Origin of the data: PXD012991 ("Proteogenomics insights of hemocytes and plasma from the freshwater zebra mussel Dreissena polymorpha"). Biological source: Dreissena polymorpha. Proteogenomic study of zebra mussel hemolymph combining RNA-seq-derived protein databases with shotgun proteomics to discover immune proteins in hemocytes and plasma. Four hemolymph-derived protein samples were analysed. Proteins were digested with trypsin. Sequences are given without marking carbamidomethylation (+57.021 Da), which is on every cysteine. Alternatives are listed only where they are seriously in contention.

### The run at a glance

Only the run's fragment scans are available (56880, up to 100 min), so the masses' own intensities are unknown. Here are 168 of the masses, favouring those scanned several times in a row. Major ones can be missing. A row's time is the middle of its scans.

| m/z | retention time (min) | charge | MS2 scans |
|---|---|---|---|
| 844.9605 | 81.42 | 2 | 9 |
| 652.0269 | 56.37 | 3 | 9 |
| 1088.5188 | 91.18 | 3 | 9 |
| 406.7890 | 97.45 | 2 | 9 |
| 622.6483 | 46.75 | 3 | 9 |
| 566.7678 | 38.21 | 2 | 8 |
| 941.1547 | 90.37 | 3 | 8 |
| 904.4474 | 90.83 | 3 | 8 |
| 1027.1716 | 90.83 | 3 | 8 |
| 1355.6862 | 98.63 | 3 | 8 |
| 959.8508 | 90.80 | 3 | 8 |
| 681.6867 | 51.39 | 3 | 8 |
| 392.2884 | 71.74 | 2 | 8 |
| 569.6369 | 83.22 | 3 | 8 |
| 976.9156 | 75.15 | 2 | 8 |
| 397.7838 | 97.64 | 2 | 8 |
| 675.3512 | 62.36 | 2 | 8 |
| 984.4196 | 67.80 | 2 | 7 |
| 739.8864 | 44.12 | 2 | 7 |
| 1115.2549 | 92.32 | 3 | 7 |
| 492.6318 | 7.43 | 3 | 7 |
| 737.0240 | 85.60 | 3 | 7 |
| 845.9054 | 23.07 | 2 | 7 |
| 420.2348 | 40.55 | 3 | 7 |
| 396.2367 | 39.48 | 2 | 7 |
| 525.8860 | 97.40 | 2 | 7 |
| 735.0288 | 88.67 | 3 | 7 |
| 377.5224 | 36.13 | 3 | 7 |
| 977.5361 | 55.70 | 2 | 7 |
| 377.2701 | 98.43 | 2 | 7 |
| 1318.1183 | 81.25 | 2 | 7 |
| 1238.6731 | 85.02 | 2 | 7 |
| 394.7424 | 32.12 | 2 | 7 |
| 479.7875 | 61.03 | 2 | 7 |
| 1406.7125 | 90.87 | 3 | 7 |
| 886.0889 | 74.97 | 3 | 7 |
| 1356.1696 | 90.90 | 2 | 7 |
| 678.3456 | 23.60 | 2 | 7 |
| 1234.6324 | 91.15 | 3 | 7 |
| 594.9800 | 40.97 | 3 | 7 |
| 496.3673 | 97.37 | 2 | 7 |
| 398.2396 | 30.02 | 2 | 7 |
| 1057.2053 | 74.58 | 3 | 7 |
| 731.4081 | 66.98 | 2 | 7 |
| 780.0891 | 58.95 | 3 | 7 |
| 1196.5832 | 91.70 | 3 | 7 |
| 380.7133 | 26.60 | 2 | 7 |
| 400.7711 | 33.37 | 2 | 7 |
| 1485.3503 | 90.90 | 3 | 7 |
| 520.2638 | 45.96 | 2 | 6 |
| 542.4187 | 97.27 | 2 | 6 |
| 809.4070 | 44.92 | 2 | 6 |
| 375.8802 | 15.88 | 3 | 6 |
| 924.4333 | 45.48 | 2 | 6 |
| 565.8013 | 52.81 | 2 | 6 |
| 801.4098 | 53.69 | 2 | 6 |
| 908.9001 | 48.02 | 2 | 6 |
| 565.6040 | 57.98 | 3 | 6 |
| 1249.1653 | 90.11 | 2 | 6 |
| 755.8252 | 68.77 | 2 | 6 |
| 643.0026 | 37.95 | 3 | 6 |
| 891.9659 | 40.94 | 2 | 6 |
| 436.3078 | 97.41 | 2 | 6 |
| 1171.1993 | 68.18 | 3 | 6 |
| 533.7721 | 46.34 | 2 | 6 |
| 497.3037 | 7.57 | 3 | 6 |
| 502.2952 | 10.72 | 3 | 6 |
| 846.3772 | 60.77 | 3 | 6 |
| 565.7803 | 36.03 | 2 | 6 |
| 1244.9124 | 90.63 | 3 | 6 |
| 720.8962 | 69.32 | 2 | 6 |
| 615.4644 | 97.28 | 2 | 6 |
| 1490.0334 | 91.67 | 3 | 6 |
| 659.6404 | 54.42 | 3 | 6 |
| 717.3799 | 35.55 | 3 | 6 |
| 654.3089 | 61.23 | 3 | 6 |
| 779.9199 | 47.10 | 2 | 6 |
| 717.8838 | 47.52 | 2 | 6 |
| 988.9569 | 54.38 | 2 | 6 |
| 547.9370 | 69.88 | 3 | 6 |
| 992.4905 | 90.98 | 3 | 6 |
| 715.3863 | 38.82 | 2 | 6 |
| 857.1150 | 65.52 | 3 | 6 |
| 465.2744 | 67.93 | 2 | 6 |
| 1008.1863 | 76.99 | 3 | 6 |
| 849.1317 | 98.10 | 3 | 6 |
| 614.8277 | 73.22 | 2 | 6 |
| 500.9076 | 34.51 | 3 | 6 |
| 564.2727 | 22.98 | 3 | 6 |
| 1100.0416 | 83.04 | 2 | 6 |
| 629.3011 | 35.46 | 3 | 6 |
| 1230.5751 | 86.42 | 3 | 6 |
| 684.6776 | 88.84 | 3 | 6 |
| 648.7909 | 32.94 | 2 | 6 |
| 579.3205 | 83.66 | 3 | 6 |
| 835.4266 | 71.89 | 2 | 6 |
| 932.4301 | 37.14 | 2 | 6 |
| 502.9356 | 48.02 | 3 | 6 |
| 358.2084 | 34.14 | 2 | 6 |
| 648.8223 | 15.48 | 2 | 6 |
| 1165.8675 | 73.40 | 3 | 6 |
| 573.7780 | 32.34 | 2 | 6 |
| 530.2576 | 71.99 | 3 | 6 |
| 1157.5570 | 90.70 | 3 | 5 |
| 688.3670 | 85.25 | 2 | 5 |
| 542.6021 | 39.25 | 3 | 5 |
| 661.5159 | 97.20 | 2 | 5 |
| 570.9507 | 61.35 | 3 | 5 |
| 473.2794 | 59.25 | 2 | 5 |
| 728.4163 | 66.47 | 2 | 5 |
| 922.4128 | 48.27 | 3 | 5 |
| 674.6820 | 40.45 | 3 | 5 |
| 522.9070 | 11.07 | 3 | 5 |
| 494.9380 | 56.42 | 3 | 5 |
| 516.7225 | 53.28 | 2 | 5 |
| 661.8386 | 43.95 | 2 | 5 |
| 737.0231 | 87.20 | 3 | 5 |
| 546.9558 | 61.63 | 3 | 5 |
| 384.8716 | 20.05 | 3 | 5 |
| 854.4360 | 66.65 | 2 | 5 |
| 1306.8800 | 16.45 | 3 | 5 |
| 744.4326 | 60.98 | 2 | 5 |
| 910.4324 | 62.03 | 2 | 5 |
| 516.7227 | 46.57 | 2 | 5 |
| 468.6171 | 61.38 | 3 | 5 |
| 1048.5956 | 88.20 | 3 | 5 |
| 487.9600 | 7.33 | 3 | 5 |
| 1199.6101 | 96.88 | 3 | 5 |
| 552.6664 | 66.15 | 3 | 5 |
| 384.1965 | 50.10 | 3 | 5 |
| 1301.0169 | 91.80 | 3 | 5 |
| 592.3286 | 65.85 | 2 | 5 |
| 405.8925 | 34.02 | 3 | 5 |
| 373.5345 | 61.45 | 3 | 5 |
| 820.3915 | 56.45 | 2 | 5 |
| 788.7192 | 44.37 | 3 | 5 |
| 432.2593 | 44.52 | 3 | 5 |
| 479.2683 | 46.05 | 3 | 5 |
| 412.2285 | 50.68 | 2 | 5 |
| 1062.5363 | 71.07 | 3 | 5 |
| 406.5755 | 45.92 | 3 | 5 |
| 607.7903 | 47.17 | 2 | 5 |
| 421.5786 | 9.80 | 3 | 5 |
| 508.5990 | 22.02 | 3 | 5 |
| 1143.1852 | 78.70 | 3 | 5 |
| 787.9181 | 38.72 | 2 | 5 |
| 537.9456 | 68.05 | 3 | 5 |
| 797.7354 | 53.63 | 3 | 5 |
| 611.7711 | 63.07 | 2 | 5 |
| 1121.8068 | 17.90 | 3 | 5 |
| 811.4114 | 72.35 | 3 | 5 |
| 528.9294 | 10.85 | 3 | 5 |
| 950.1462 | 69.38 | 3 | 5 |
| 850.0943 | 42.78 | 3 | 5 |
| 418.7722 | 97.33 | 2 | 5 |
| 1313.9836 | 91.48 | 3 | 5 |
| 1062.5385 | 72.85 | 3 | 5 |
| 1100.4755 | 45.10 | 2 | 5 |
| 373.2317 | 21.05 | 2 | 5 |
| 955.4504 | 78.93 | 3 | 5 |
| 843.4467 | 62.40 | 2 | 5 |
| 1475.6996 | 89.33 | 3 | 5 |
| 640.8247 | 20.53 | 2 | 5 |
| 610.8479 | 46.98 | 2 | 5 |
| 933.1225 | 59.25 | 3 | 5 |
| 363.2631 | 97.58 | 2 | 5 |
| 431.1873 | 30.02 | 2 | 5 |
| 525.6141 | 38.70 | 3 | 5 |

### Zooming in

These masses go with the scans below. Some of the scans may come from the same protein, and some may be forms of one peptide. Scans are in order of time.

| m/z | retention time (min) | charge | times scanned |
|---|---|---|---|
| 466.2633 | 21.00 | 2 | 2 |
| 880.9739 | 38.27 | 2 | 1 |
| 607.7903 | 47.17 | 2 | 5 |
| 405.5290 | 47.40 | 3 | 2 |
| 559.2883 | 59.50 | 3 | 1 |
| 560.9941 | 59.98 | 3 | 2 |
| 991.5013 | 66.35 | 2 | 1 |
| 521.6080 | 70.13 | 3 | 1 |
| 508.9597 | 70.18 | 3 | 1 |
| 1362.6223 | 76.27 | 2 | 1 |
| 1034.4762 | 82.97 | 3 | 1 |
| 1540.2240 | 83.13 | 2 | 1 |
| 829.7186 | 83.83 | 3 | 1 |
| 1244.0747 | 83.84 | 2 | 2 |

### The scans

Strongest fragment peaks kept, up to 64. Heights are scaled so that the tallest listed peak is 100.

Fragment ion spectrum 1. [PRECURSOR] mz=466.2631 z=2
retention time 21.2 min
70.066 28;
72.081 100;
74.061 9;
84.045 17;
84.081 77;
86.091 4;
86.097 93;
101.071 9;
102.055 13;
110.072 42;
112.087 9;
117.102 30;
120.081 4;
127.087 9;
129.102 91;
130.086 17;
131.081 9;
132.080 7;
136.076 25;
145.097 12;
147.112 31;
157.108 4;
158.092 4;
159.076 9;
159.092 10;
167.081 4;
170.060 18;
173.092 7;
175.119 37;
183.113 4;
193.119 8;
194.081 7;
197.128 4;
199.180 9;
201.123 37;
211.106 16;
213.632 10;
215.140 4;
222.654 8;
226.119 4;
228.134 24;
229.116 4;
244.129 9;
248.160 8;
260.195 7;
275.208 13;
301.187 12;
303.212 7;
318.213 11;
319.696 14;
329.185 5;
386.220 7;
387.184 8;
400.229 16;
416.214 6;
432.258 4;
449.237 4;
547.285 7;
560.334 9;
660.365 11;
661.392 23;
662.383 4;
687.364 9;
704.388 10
Fragment ions: 147.112: y1 +K, 318.213: y2 +K(carb), 704.388: y6, 228.134: b2 +VQ, 329.185: b3 +T, 129.102: y1-H2O, 130.086: y1-NH3, 416.214: y3-NH3, 687.364: y6-NH3, 211.106: b2-NH3, 301.187: a3, 387.184: internal TGID, 72.081: immonium V, 74.061: immonium T, 84.045: immonium Q-NH3, 84.081: immonium K-NH3, 86.097: immonium L/I, 101.071: immonium Q
Candidate: VQTGIDK(carb)K
Match confidence: 85%

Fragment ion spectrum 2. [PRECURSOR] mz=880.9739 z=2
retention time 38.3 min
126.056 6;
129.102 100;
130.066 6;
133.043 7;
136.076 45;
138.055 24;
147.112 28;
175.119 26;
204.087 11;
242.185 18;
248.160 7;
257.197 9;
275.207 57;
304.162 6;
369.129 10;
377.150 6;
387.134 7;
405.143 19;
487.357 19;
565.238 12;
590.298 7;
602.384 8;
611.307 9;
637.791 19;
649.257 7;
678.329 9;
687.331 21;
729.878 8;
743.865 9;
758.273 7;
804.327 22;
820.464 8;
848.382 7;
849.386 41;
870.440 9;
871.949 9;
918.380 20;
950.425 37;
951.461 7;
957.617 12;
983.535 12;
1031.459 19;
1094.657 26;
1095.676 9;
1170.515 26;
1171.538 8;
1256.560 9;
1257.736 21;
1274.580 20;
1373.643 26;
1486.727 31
Fragment ions: 147.112: y1 +K, 275.207: y2 +K, 487.357: y4 +VI, 602.384: y5 +D, 957.617: y8 +NLK, 1094.657: y9 +H, 1257.736: y10 +Y, 405.143: b4, 804.327: b7 +VYH, 918.380: b8 +N, 1031.459: b9 +L, 1274.580: b11 +KD, 637.791: b11++, 1373.643: b12 +V, 687.331: b12++, 1486.727: b13 +I, 743.865: b13++, 129.102: y1-H2O, 257.197: y2-H2O, 387.134: b4-H2O, 649.257: b6-H2O, 1256.560: b11-H2O, 678.329: b12-H2O++, 377.150: a4, 242.185: internal LK, 136.076: immonium Y
Candidate: MGSEVYHNLKDVIKK
Match confidence: 99%

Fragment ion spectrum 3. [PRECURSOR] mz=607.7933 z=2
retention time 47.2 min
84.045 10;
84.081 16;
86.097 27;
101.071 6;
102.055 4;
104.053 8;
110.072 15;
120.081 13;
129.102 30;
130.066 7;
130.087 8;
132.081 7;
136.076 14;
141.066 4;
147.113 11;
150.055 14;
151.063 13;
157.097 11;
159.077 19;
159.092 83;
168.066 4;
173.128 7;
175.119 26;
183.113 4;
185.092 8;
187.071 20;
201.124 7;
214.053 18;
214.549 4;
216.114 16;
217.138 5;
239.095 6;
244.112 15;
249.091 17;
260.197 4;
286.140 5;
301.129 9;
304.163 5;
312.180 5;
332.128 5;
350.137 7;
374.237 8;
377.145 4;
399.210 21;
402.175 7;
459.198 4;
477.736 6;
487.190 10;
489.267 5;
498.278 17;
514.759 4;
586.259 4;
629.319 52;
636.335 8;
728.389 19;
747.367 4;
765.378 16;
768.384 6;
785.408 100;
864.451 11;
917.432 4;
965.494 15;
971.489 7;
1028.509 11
Fragment ions: 175.119: y1 +R, 312.180: y2 +H, 399.210: y3 +S, 498.278: y4 +V, 629.319: y5 +M, 728.389: y6 +V, 785.408: y7 +G, 971.489: y8 +W, 1028.509: y9 +G, 514.759: y9++, 187.071: b2 +DA, 487.190: b5 +GWG, 586.259: b6 +V, 768.384: y7-NH3, 477.736: y8-NH3++, 159.077: a2, 459.198: a5, 129.102: internal GV-CO, 157.097: internal GV, 301.129: internal GWG, 104.053: immonium M, 110.072: immonium H, 159.092: immonium W
Candidate: DAGWGVMVSHR
Match confidence: 99%

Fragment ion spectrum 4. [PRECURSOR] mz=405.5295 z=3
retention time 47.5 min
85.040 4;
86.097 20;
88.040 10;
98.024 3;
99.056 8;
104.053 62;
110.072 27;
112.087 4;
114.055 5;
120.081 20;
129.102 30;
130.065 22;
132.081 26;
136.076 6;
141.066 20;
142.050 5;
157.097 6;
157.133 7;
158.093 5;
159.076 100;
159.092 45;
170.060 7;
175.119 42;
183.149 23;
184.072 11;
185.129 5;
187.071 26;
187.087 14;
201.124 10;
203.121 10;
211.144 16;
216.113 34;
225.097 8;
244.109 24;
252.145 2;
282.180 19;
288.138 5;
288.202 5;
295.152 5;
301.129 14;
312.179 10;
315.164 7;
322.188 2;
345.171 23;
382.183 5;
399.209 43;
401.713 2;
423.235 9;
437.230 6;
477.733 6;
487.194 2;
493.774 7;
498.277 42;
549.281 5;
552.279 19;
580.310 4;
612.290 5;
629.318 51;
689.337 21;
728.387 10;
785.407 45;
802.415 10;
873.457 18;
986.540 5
The same neutral mass as scan 3, in a different charge state and at about the same time. Recurring here: scan 3's b5, y1, y2, y3, y4, y5, y6 and y7.
Fragment ions: 175.119: y1 +R, 312.179: y2 +H, 399.209: y3 +S, 498.277: y4 +V, 629.318: y5 +M, 315.164: y5++, 728.387: y6 +V, 785.407: y7 +G, 187.071: b2 +DA, 487.194: b5 +GWG, 158.093: y1-NH3, 295.152: y2-NH3, 382.183: y3-NH3, 612.290: y5-NH3, 477.733: y8-NH3++, 88.040: a1, 159.076: a2, 129.102: internal GV-CO, 157.097: internal GV, 216.113: internal GW-CO, 225.097: internal SH, 244.109: internal GW, 288.138: internal GVM, 301.129: internal GWG, 104.053: immonium M, 110.072: immonium H, 112.087: immonium R-NH3, 159.092: immonium W
Candidate: DAGWGVMVSHR
Match confidence: 99%
Apparently also in the isolation window: MPLAIHETFR [z=3] - 322.188: y2, 423.235: y3, 552.279: y4, 689.337: y5, 802.415: y6, 873.457: y7, 986.540: y8

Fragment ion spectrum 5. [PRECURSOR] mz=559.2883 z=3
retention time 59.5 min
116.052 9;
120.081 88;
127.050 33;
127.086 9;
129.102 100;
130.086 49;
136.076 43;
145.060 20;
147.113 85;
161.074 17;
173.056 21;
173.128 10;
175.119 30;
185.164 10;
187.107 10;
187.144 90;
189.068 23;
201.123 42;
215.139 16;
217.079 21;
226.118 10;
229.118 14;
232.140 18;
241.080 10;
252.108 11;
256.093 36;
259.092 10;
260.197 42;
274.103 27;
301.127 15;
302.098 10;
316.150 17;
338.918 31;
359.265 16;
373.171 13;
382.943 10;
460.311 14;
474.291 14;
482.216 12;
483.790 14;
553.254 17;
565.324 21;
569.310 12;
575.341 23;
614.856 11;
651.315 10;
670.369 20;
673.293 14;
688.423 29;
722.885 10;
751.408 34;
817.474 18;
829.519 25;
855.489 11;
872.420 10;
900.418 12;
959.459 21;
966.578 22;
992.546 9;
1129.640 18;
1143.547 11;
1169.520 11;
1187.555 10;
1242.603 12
Fragment ions: none made
Candidate: unknown

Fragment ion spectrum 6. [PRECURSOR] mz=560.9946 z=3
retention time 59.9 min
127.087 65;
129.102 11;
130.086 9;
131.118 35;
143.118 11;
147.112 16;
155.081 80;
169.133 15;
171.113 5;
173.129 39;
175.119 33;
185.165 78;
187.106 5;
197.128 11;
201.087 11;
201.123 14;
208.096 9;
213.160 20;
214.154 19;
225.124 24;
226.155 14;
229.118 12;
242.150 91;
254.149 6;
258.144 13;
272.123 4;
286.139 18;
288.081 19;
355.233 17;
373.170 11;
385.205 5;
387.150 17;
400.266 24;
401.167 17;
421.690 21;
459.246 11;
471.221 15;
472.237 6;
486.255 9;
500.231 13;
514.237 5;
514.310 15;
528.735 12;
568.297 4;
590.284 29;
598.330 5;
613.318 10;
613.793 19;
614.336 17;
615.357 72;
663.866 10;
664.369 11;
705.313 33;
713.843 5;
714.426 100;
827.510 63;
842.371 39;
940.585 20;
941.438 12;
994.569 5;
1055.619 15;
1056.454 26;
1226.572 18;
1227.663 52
Fragment ions: 175.119: y1 +R, 400.266: y3 +PK, 514.310: y4 +N, 615.357: y5 +T, 714.426: y6 +V, 827.510: y7 +L, 940.585: y8 +L, 1055.619: y9 +D, 1227.663: y11 +GD, 614.336: y11++, 663.866: y12++ +V, 242.150: b2 +IQ, 355.233: b3 +I, 598.330: y5-NH3, 225.124: b2-NH3, 214.154: a2, 272.123: internal VGD, 288.081: internal GDD, 385.205: internal IVGD, 387.150: internal VGDD, 401.167: internal GDDL, 664.369: y12++ isotope
Candidate: IQIVGDDLLVTNPKR
Match confidence: 99%
Apparently also in the isolation window: GPVSIGIDVHDMHFR [z=3] - 155.081: b2, 254.149: b3, 459.246: y3, 590.284: y4, 705.313: y5, 842.371: y6, 941.438: y7, 1226.572: y10

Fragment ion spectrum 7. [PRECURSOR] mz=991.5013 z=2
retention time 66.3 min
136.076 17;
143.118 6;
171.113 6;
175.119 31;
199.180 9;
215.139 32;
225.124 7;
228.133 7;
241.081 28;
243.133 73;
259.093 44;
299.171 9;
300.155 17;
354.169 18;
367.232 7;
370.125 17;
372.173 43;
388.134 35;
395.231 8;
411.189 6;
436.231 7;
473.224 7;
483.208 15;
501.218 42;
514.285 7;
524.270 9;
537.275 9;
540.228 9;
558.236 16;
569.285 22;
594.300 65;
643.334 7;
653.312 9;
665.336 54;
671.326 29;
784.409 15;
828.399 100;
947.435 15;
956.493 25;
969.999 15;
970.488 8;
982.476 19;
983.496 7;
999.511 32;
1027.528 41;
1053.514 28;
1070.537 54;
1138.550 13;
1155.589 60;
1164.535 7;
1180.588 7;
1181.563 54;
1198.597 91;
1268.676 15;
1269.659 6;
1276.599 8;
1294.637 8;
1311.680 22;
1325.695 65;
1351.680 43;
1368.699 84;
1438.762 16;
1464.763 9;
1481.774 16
Fragment ions: 175.119: y1 +R, 436.231: y3 +NF, 537.275: y4 +T, 594.300: y5 +G, 665.336: y6 +A, 828.399: y7 +Y, 999.511: y8 +K(carb), 1070.537: y9 +A, 1198.597: y10 +Q, 1311.680: y11 +I, 1368.699: y12 +G, 1481.774: y13 +L, 243.133: b2 +IE, 372.173: b3 +E, 501.218: b4 +E, 671.326: b6 +LG, 784.409: b7 +I, 983.496: b9 +QA, 982.476: y8-NH3, 1053.514: y9-NH3, 1180.588: y10-H2O, 1181.563: y10-NH3, 1351.680: y12-NH3, 1464.763: y13-NH3, 225.124: b2-H2O, 354.169: b3-H2O, 483.208: b4-H2O, 653.312: b6-H2O, 569.285: b10-NH3++, 215.139: a2, 473.224: a4, 143.118: internal LG-CO, 171.113: internal LG, 241.081: internal EE-H2O, 259.093: internal EE, 299.171: internal GIQ, 300.155: internal ELG, 370.125: internal EEE-H2O, 388.134: internal EEE, 136.076: immonium Y
Candidate: IEEELGIQAK(carb)YAGTNFR
Match confidence: 90%

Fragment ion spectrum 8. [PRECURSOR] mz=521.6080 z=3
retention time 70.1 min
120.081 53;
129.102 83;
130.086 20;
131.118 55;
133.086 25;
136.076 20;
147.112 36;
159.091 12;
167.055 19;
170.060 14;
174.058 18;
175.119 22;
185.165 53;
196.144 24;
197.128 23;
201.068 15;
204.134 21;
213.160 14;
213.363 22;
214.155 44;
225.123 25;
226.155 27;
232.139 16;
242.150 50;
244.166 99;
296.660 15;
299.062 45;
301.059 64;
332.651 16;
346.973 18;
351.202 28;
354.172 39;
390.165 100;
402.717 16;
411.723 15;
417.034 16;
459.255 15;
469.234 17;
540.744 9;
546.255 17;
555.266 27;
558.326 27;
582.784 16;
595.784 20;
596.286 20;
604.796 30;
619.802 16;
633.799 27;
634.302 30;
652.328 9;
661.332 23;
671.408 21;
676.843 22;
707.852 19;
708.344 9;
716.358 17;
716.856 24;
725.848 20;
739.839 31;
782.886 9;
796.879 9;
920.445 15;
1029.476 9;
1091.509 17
Compared with scan 6, this peptide measures about 118.16 Da lighter. The peaks in common include that scan's b2. Shifted by that mass, divided by the ion's charge: that scan's y11++ to 555.266 (y10++ here), y12++ to 604.796 (y11++ here).
Fragment ions: 147.112: y1 +K, 244.166: y2 +P, 459.255: y4 +TN, 558.326: y5 +V, 671.408: y6 +L, 469.234: y8++ +D(ca)L, 555.266: y10++ +GD, 604.796: y11++ +V, 661.332: y12++ +I, 242.150: b2 +IQ, 129.102: y1-H2O, 130.086: y1-NH3, 226.155: y2-H2O, 920.445: y8-NH3, 1091.509: y10-H2O, 546.255: y10-H2O++, 595.784: y11-H2O++, 596.286: y11-NH3++, 652.328: y12-H2O++, 716.358: y13-H2O++, 716.856: y13-NH3++, 225.123: b2-NH3, 214.155: a2
Candidate: IQIVGDDLLVTNPK plus a calcium ion in place of two protons (+37.947 Da), site not determined
Match confidence: 90%

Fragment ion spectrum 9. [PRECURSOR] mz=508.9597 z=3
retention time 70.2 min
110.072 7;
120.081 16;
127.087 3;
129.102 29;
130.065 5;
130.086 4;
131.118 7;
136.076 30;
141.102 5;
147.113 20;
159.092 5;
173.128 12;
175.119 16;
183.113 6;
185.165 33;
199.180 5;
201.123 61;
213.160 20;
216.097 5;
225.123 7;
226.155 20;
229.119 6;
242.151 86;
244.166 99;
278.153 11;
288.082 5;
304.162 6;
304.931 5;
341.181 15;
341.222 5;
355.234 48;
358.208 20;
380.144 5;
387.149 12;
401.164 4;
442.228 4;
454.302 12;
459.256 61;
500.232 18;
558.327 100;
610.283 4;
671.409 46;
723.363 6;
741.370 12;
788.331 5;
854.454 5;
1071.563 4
Against scan 8, this peptide measures about 37.94 Da lighter. Recurring here: that scan's b2, y1, y2, y4, y5 and y6.
Fragment ions: 147.113: y1 +K, 244.166: y2 +P, 358.208: y3 +N, 459.256: y4 +T, 558.327: y5 +V, 671.409: y6 +L, 1071.563: y10, 242.151: b2 +IQ, 355.234: b3 +I, 454.302: b4 +V, 741.370: b7 +GDD, 854.454: b8 +L, 129.102: y1-H2O, 130.086: y1-NH3, 226.155: y2-H2O, 341.181: y3-NH3, 442.228: y4-NH3, 225.123: b2-NH3, 723.363: b7-H2O, 173.128: internal VT-CO, 183.113: internal VT-H2O, 185.165: internal IV-CO, 201.123: internal VT, 213.160: internal IV, 216.097: internal TN, 229.119: internal DL, 288.082: internal GDD, 387.149: internal VGDD, 401.164: internal GDDL
Candidate: IQIVGDDLLVTNPK
Match confidence: 99%

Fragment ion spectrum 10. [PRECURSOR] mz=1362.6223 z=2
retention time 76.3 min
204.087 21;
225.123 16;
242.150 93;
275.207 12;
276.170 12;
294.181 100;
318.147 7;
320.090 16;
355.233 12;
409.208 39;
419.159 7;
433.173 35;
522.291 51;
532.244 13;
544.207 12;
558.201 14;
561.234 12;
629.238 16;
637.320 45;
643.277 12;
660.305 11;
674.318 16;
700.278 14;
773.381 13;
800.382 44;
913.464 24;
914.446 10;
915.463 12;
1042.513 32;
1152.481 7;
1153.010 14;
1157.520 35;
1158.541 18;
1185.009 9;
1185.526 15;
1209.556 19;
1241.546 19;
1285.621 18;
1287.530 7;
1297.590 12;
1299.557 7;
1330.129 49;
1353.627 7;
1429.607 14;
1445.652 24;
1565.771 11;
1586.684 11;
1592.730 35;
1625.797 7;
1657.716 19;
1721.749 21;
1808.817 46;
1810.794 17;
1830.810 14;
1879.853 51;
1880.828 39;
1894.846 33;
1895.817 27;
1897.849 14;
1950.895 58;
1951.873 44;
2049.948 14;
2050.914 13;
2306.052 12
Fragment ions: 294.181: y2 +FK, 409.208: y3 +D, 522.291: y4 +L, 637.320: y5 +D, 800.382: y6 +Y, 913.464: y7 +L, 1042.513: y8 +E, 1157.520: y9 +D, 1285.621: y10 +K, 1445.652: y11 +C, 1592.730: y12 +F, 1721.749: y13 +E, 1808.817: y14 +S, 1879.853: y15 +A, 1950.895: y16 +A, 2049.948: y17 +V, 1185.009: y20++ +GM(ox)D, 1241.546: y21++ +I, 242.150: b2 +IQ, 355.233: b3 +I, 674.318: b6 +GM(ox)D, 773.381: b7 +V, 915.463: b9 +AA, 1810.794: b16, 276.170: y2-H2O, 1209.556: y21-CH4SO++, 225.123: b2-NH3, 1330.129: p-CH4SO++, 1353.627: p-NH3++, 318.147: internal IGM(ox), 320.090: internal GM(ox)D, 419.159: internal GM(ox)DV, 433.173: internal IGM(ox)D
Candidate: IQIGM(ox)DVAASEFCKDELYDLDFK via the M+1 peak
Match confidence: 90%

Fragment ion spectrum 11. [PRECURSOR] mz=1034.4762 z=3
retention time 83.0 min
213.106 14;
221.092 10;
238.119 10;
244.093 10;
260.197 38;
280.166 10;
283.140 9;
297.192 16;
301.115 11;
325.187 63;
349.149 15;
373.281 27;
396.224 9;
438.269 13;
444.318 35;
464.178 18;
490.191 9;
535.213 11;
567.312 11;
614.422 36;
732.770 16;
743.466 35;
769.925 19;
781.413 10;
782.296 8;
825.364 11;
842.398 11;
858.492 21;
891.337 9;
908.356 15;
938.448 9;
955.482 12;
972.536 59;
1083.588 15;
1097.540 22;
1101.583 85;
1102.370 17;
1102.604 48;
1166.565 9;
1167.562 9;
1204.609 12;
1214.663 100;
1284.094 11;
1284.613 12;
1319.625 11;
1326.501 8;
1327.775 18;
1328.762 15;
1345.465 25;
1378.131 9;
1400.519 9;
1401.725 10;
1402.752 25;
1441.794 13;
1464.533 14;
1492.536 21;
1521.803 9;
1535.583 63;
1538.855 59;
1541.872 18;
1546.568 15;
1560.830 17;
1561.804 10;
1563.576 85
Fragment ions: 260.197: y2 +LK, 373.281: y3 +L, 444.318: y4 +A, 614.422: y6 +GL, 743.466: y7 +E, 858.492: y8 +D, 972.536: y9 +N, 1101.583: y10 +E, 1214.663: y11 +L, 1441.794: y13 +NI, 1538.855: y14 +P, 769.925: y14++, 1097.540: y21++, 1284.094: y24++ +CNV, 1319.625: y25++ +A, 221.092: b2 +YG, 349.149: b3 +Q, 464.178: b4 +D, 535.213: b5 +A, 908.356: b8 +CNV, 1345.465: b13, 1492.536: b14 +F, 1563.576: b15 +A, 1521.803: y14-NH3, 891.337: b8-NH3, 1535.583: a15, 244.093: internal QD, 283.140: internal APN, 301.115: internal GQD, 325.187: internal PNI, 396.224: internal APNI, 438.269: internal PNIL, 567.312: internal PNILE
Candidate: YGQDACNVGDEGGFAPNILENDEGLALLK, carrying a sodium ion in place of a proton (+21.982 Da) at an undetermined site
Match confidence: 90%

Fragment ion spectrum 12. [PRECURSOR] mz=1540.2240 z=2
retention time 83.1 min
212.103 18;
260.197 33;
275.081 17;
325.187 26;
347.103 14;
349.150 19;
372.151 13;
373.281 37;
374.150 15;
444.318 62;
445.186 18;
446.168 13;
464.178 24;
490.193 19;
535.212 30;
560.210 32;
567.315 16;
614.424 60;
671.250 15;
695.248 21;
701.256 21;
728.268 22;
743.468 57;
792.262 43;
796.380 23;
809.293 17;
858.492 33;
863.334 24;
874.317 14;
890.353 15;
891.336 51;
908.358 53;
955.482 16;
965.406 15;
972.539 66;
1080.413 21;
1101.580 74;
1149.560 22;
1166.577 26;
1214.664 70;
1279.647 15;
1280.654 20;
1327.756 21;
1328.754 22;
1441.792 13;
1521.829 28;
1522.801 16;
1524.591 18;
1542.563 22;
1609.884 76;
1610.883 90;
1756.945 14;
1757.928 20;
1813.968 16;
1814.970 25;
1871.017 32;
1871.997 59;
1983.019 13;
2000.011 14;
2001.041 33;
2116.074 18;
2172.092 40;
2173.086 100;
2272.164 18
Against scan 11, the neutral mass is about 21.97 Da lighter. Shared peaks include that scan's y4, y6, y7, y8, y9, y10, y11 and y13.
Fragment ions: 260.197: y2 +LK, 373.281: y3 +L, 444.318: y4 +A, 614.424: y6 +GL, 743.468: y7 +E, 858.492: y8 +D, 972.539: y9 +N, 1101.580: y10 +E, 1214.664: y11 +L, 1327.756: y12 +I, 1441.792: y13 +N, 1609.884: y15 +AP, 1756.945: y16 +F, 1813.968: y17 +G, 1871.017: y18 +G, 2000.011: y19 +E, 2172.092: y21 +GD, 349.150: b3 +YGQ, 464.178: b4 +D, 535.212: b5 +A, 695.248: b6 +C, 809.293: b7 +N, 908.358: b8 +V, 1080.413: b10 +GD, 1521.829: y14-NH3, 1983.019: y19-NH3, 446.168: b4-H2O, 792.262: b7-NH3, 890.353: b8-H2O, 891.336: b8-NH3, 1524.591: b15-NH3, 212.103: internal PN, 275.081: internal CN, 325.187: internal PNI, 347.103: internal DAC, 372.151: internal GQDA, 374.150: internal CNV, 445.186: internal ACNV, 567.315: internal PNILE, 1328.754: y12 isotope, 1610.883: y15 isotope, 1814.970: y17 isotope, 2173.086: y21 isotope
Candidate: YGQDACNVGDEGGFAPNILENDEGLALLK
Match confidence: 99%

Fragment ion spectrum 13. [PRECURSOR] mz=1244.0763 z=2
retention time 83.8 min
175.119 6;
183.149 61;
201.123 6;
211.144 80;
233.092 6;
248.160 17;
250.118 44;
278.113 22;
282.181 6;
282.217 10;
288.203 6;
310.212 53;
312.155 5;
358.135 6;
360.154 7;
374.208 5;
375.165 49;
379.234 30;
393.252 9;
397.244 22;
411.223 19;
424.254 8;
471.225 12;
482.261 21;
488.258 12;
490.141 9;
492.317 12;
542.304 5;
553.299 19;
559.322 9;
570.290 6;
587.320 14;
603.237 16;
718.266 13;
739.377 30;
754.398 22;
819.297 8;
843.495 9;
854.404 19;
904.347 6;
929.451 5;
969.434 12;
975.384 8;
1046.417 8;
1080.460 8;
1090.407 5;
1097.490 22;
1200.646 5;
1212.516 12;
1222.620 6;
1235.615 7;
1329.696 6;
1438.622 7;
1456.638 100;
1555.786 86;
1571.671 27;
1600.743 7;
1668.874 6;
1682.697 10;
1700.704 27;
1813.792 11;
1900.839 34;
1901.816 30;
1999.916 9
Fragment ions: 248.160: y2 +TK, 411.223: y3 +Y, 482.261: y4 +A, 553.299: y5 +A, 739.377: y6 +W, 854.404: y7 +D, 969.434: y8 +D, 1097.490: y9 +Q, 1212.516: y10 +D, 1456.638: y12 +PF, 1571.671: y13 +D, 1700.704: y14 +E, 1813.792: y15 +I, 1900.839: y16 +S, 278.113: b2 +NY, 375.165: b3 +P, 587.320: b5 +IV, 1080.460: y9-NH3, 1438.622: y12-H2O, 1682.697: y14-H2O, 471.225: b4-NH3, 570.290: b5-NH3, 250.118: a2, 559.322: a5, 183.149: internal PI-CO, 201.123: internal SI, 211.144: internal PI, 310.212: internal PIV, 360.154: internal DPF, 374.208: internal YPI, 397.244: internal PIVS, 603.237: internal PFDQD, 718.266: internal PFDQDD
Candidate: NYPIVSIEDPFDQDDWAAYTK
Match confidence: 99%

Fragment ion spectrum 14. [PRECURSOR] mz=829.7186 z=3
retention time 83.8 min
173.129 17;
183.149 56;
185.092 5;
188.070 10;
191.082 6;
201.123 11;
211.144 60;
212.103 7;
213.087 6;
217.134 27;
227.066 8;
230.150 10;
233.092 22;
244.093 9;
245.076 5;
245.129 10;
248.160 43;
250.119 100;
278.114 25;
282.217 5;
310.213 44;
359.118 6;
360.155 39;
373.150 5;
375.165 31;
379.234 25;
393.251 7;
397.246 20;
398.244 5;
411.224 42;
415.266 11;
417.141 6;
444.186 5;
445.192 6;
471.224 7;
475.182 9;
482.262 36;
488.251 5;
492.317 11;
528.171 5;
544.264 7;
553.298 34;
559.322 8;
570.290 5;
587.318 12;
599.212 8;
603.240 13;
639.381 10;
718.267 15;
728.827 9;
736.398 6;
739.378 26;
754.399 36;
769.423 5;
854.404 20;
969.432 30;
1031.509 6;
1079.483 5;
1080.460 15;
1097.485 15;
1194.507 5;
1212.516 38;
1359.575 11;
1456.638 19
The same neutral mass as scan 13, in a different charge state and at about the same time. Shared peaks include scan 13's y4, y5, y6, y7, y8, y9, y10 and y12.
Fragment ions: 248.160: y2 +TK, 411.224: y3 +Y, 482.262: y4 +A, 553.298: y5 +A, 739.378: y6 +W, 854.404: y7 +D, 969.432: y8 +D, 1097.485: y9 +Q, 1212.516: y10 +D, 1359.575: y11 +F, 1456.638: y12 +P, 728.827: y12++, 278.114: b2 +NY, 375.165: b3 +P, 488.251: b4 +I, 587.318: b5 +V, 1031.509: b9, 230.150: y2-H2O, 1079.483: y9-H2O, 1080.460: y9-NH3, 1194.507: y10-H2O, 471.224: b4-NH3, 570.290: b5-NH3, 769.423: b7-H2O, 250.119: a2, 559.322: a5, 173.129: internal SI-CO, 183.149: internal PI-CO, 185.092: internal DP-CO, 201.123: internal SI, 211.144: internal PI, 213.087: internal DP, 217.134: internal PF-CO, 227.066: internal ED-H2O, 244.093: internal DQ, 245.076: internal ED, 245.129: internal PF, 310.213: internal PIV, 359.118: internal DQD, 360.155: internal DPF, 373.150: internal DWA, 397.246: internal PIVS, 417.141: internal DDW, 444.186: internal DWAA, 445.192: internal SIED, 475.182: internal DPFD, 603.240: internal PFDQD, 718.267: internal PFDQDD
Candidate: NYPIVSIEDPFDQDDWAAYTK
Match confidence: 99%

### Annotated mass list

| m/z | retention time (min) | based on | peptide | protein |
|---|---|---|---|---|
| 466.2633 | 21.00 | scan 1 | VQTGIDK(carb)K | Enolase (A0A9D4IQG2) |
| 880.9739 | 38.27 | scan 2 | MGSEVYHNLKDVIKK | Enolase (A0A9D4IQG2) |
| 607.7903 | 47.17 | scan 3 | DAGWGVMVSHR | Enolase (A0A9D4IQG2) |
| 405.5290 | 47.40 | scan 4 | DAGWGVMVSHR | Enolase (A0A9D4IQG2) |
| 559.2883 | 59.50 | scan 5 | unknown | - |
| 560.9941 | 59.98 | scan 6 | IQIVGDDLLVTNPKR | Enolase (A0A9D4IQG2) |
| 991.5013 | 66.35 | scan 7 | IEEELGIQAK(carb)YAGTNFR | Enolase (A0A9D4IQG2) |
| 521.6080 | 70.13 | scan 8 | IQIVGDDLLVTNPK plus a calcium ion in place of two protons (+37.947 Da), site not determined | Enolase (A0A9D4IQG2) |
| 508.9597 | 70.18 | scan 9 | IQIVGDDLLVTNPK | Enolase (A0A9D4IQG2) |
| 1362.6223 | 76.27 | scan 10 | IQIGM(ox)DVAASEFCKDELYDLDFK via the M+1 peak | Enolase (A0A9D4IQG2) |
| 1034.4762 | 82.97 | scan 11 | YGQDACNVGDEGGFAPNILENDEGLALLK with a sodium ion in place of a proton (+21.982 Da); the site is not settled | Enolase (A0A9D4IQG2) |
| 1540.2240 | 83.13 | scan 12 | YGQDACNVGDEGGFAPNILENDEGLALLK | Enolase (A0A9D4IQG2) |
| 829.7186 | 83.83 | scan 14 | NYPIVSIEDPFDQDDWAAYTK | Enolase (A0A9D4IQG2) |
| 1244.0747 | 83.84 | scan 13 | NYPIVSIEDPFDQDDWAAYTK | Enolase (A0A9D4IQG2) |

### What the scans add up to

- Scans 1, 2, 3, 4, 6, 7, 8, 9, 10, 11, 12, 13 and 14: 9 peptides of Enolase (DPMN_159151, A0A9D4IQG2). These scans cover residues 184-198, 200-228, 240-262, 287-307, 314-336, 363-373 and 414-430 of its 436 residues.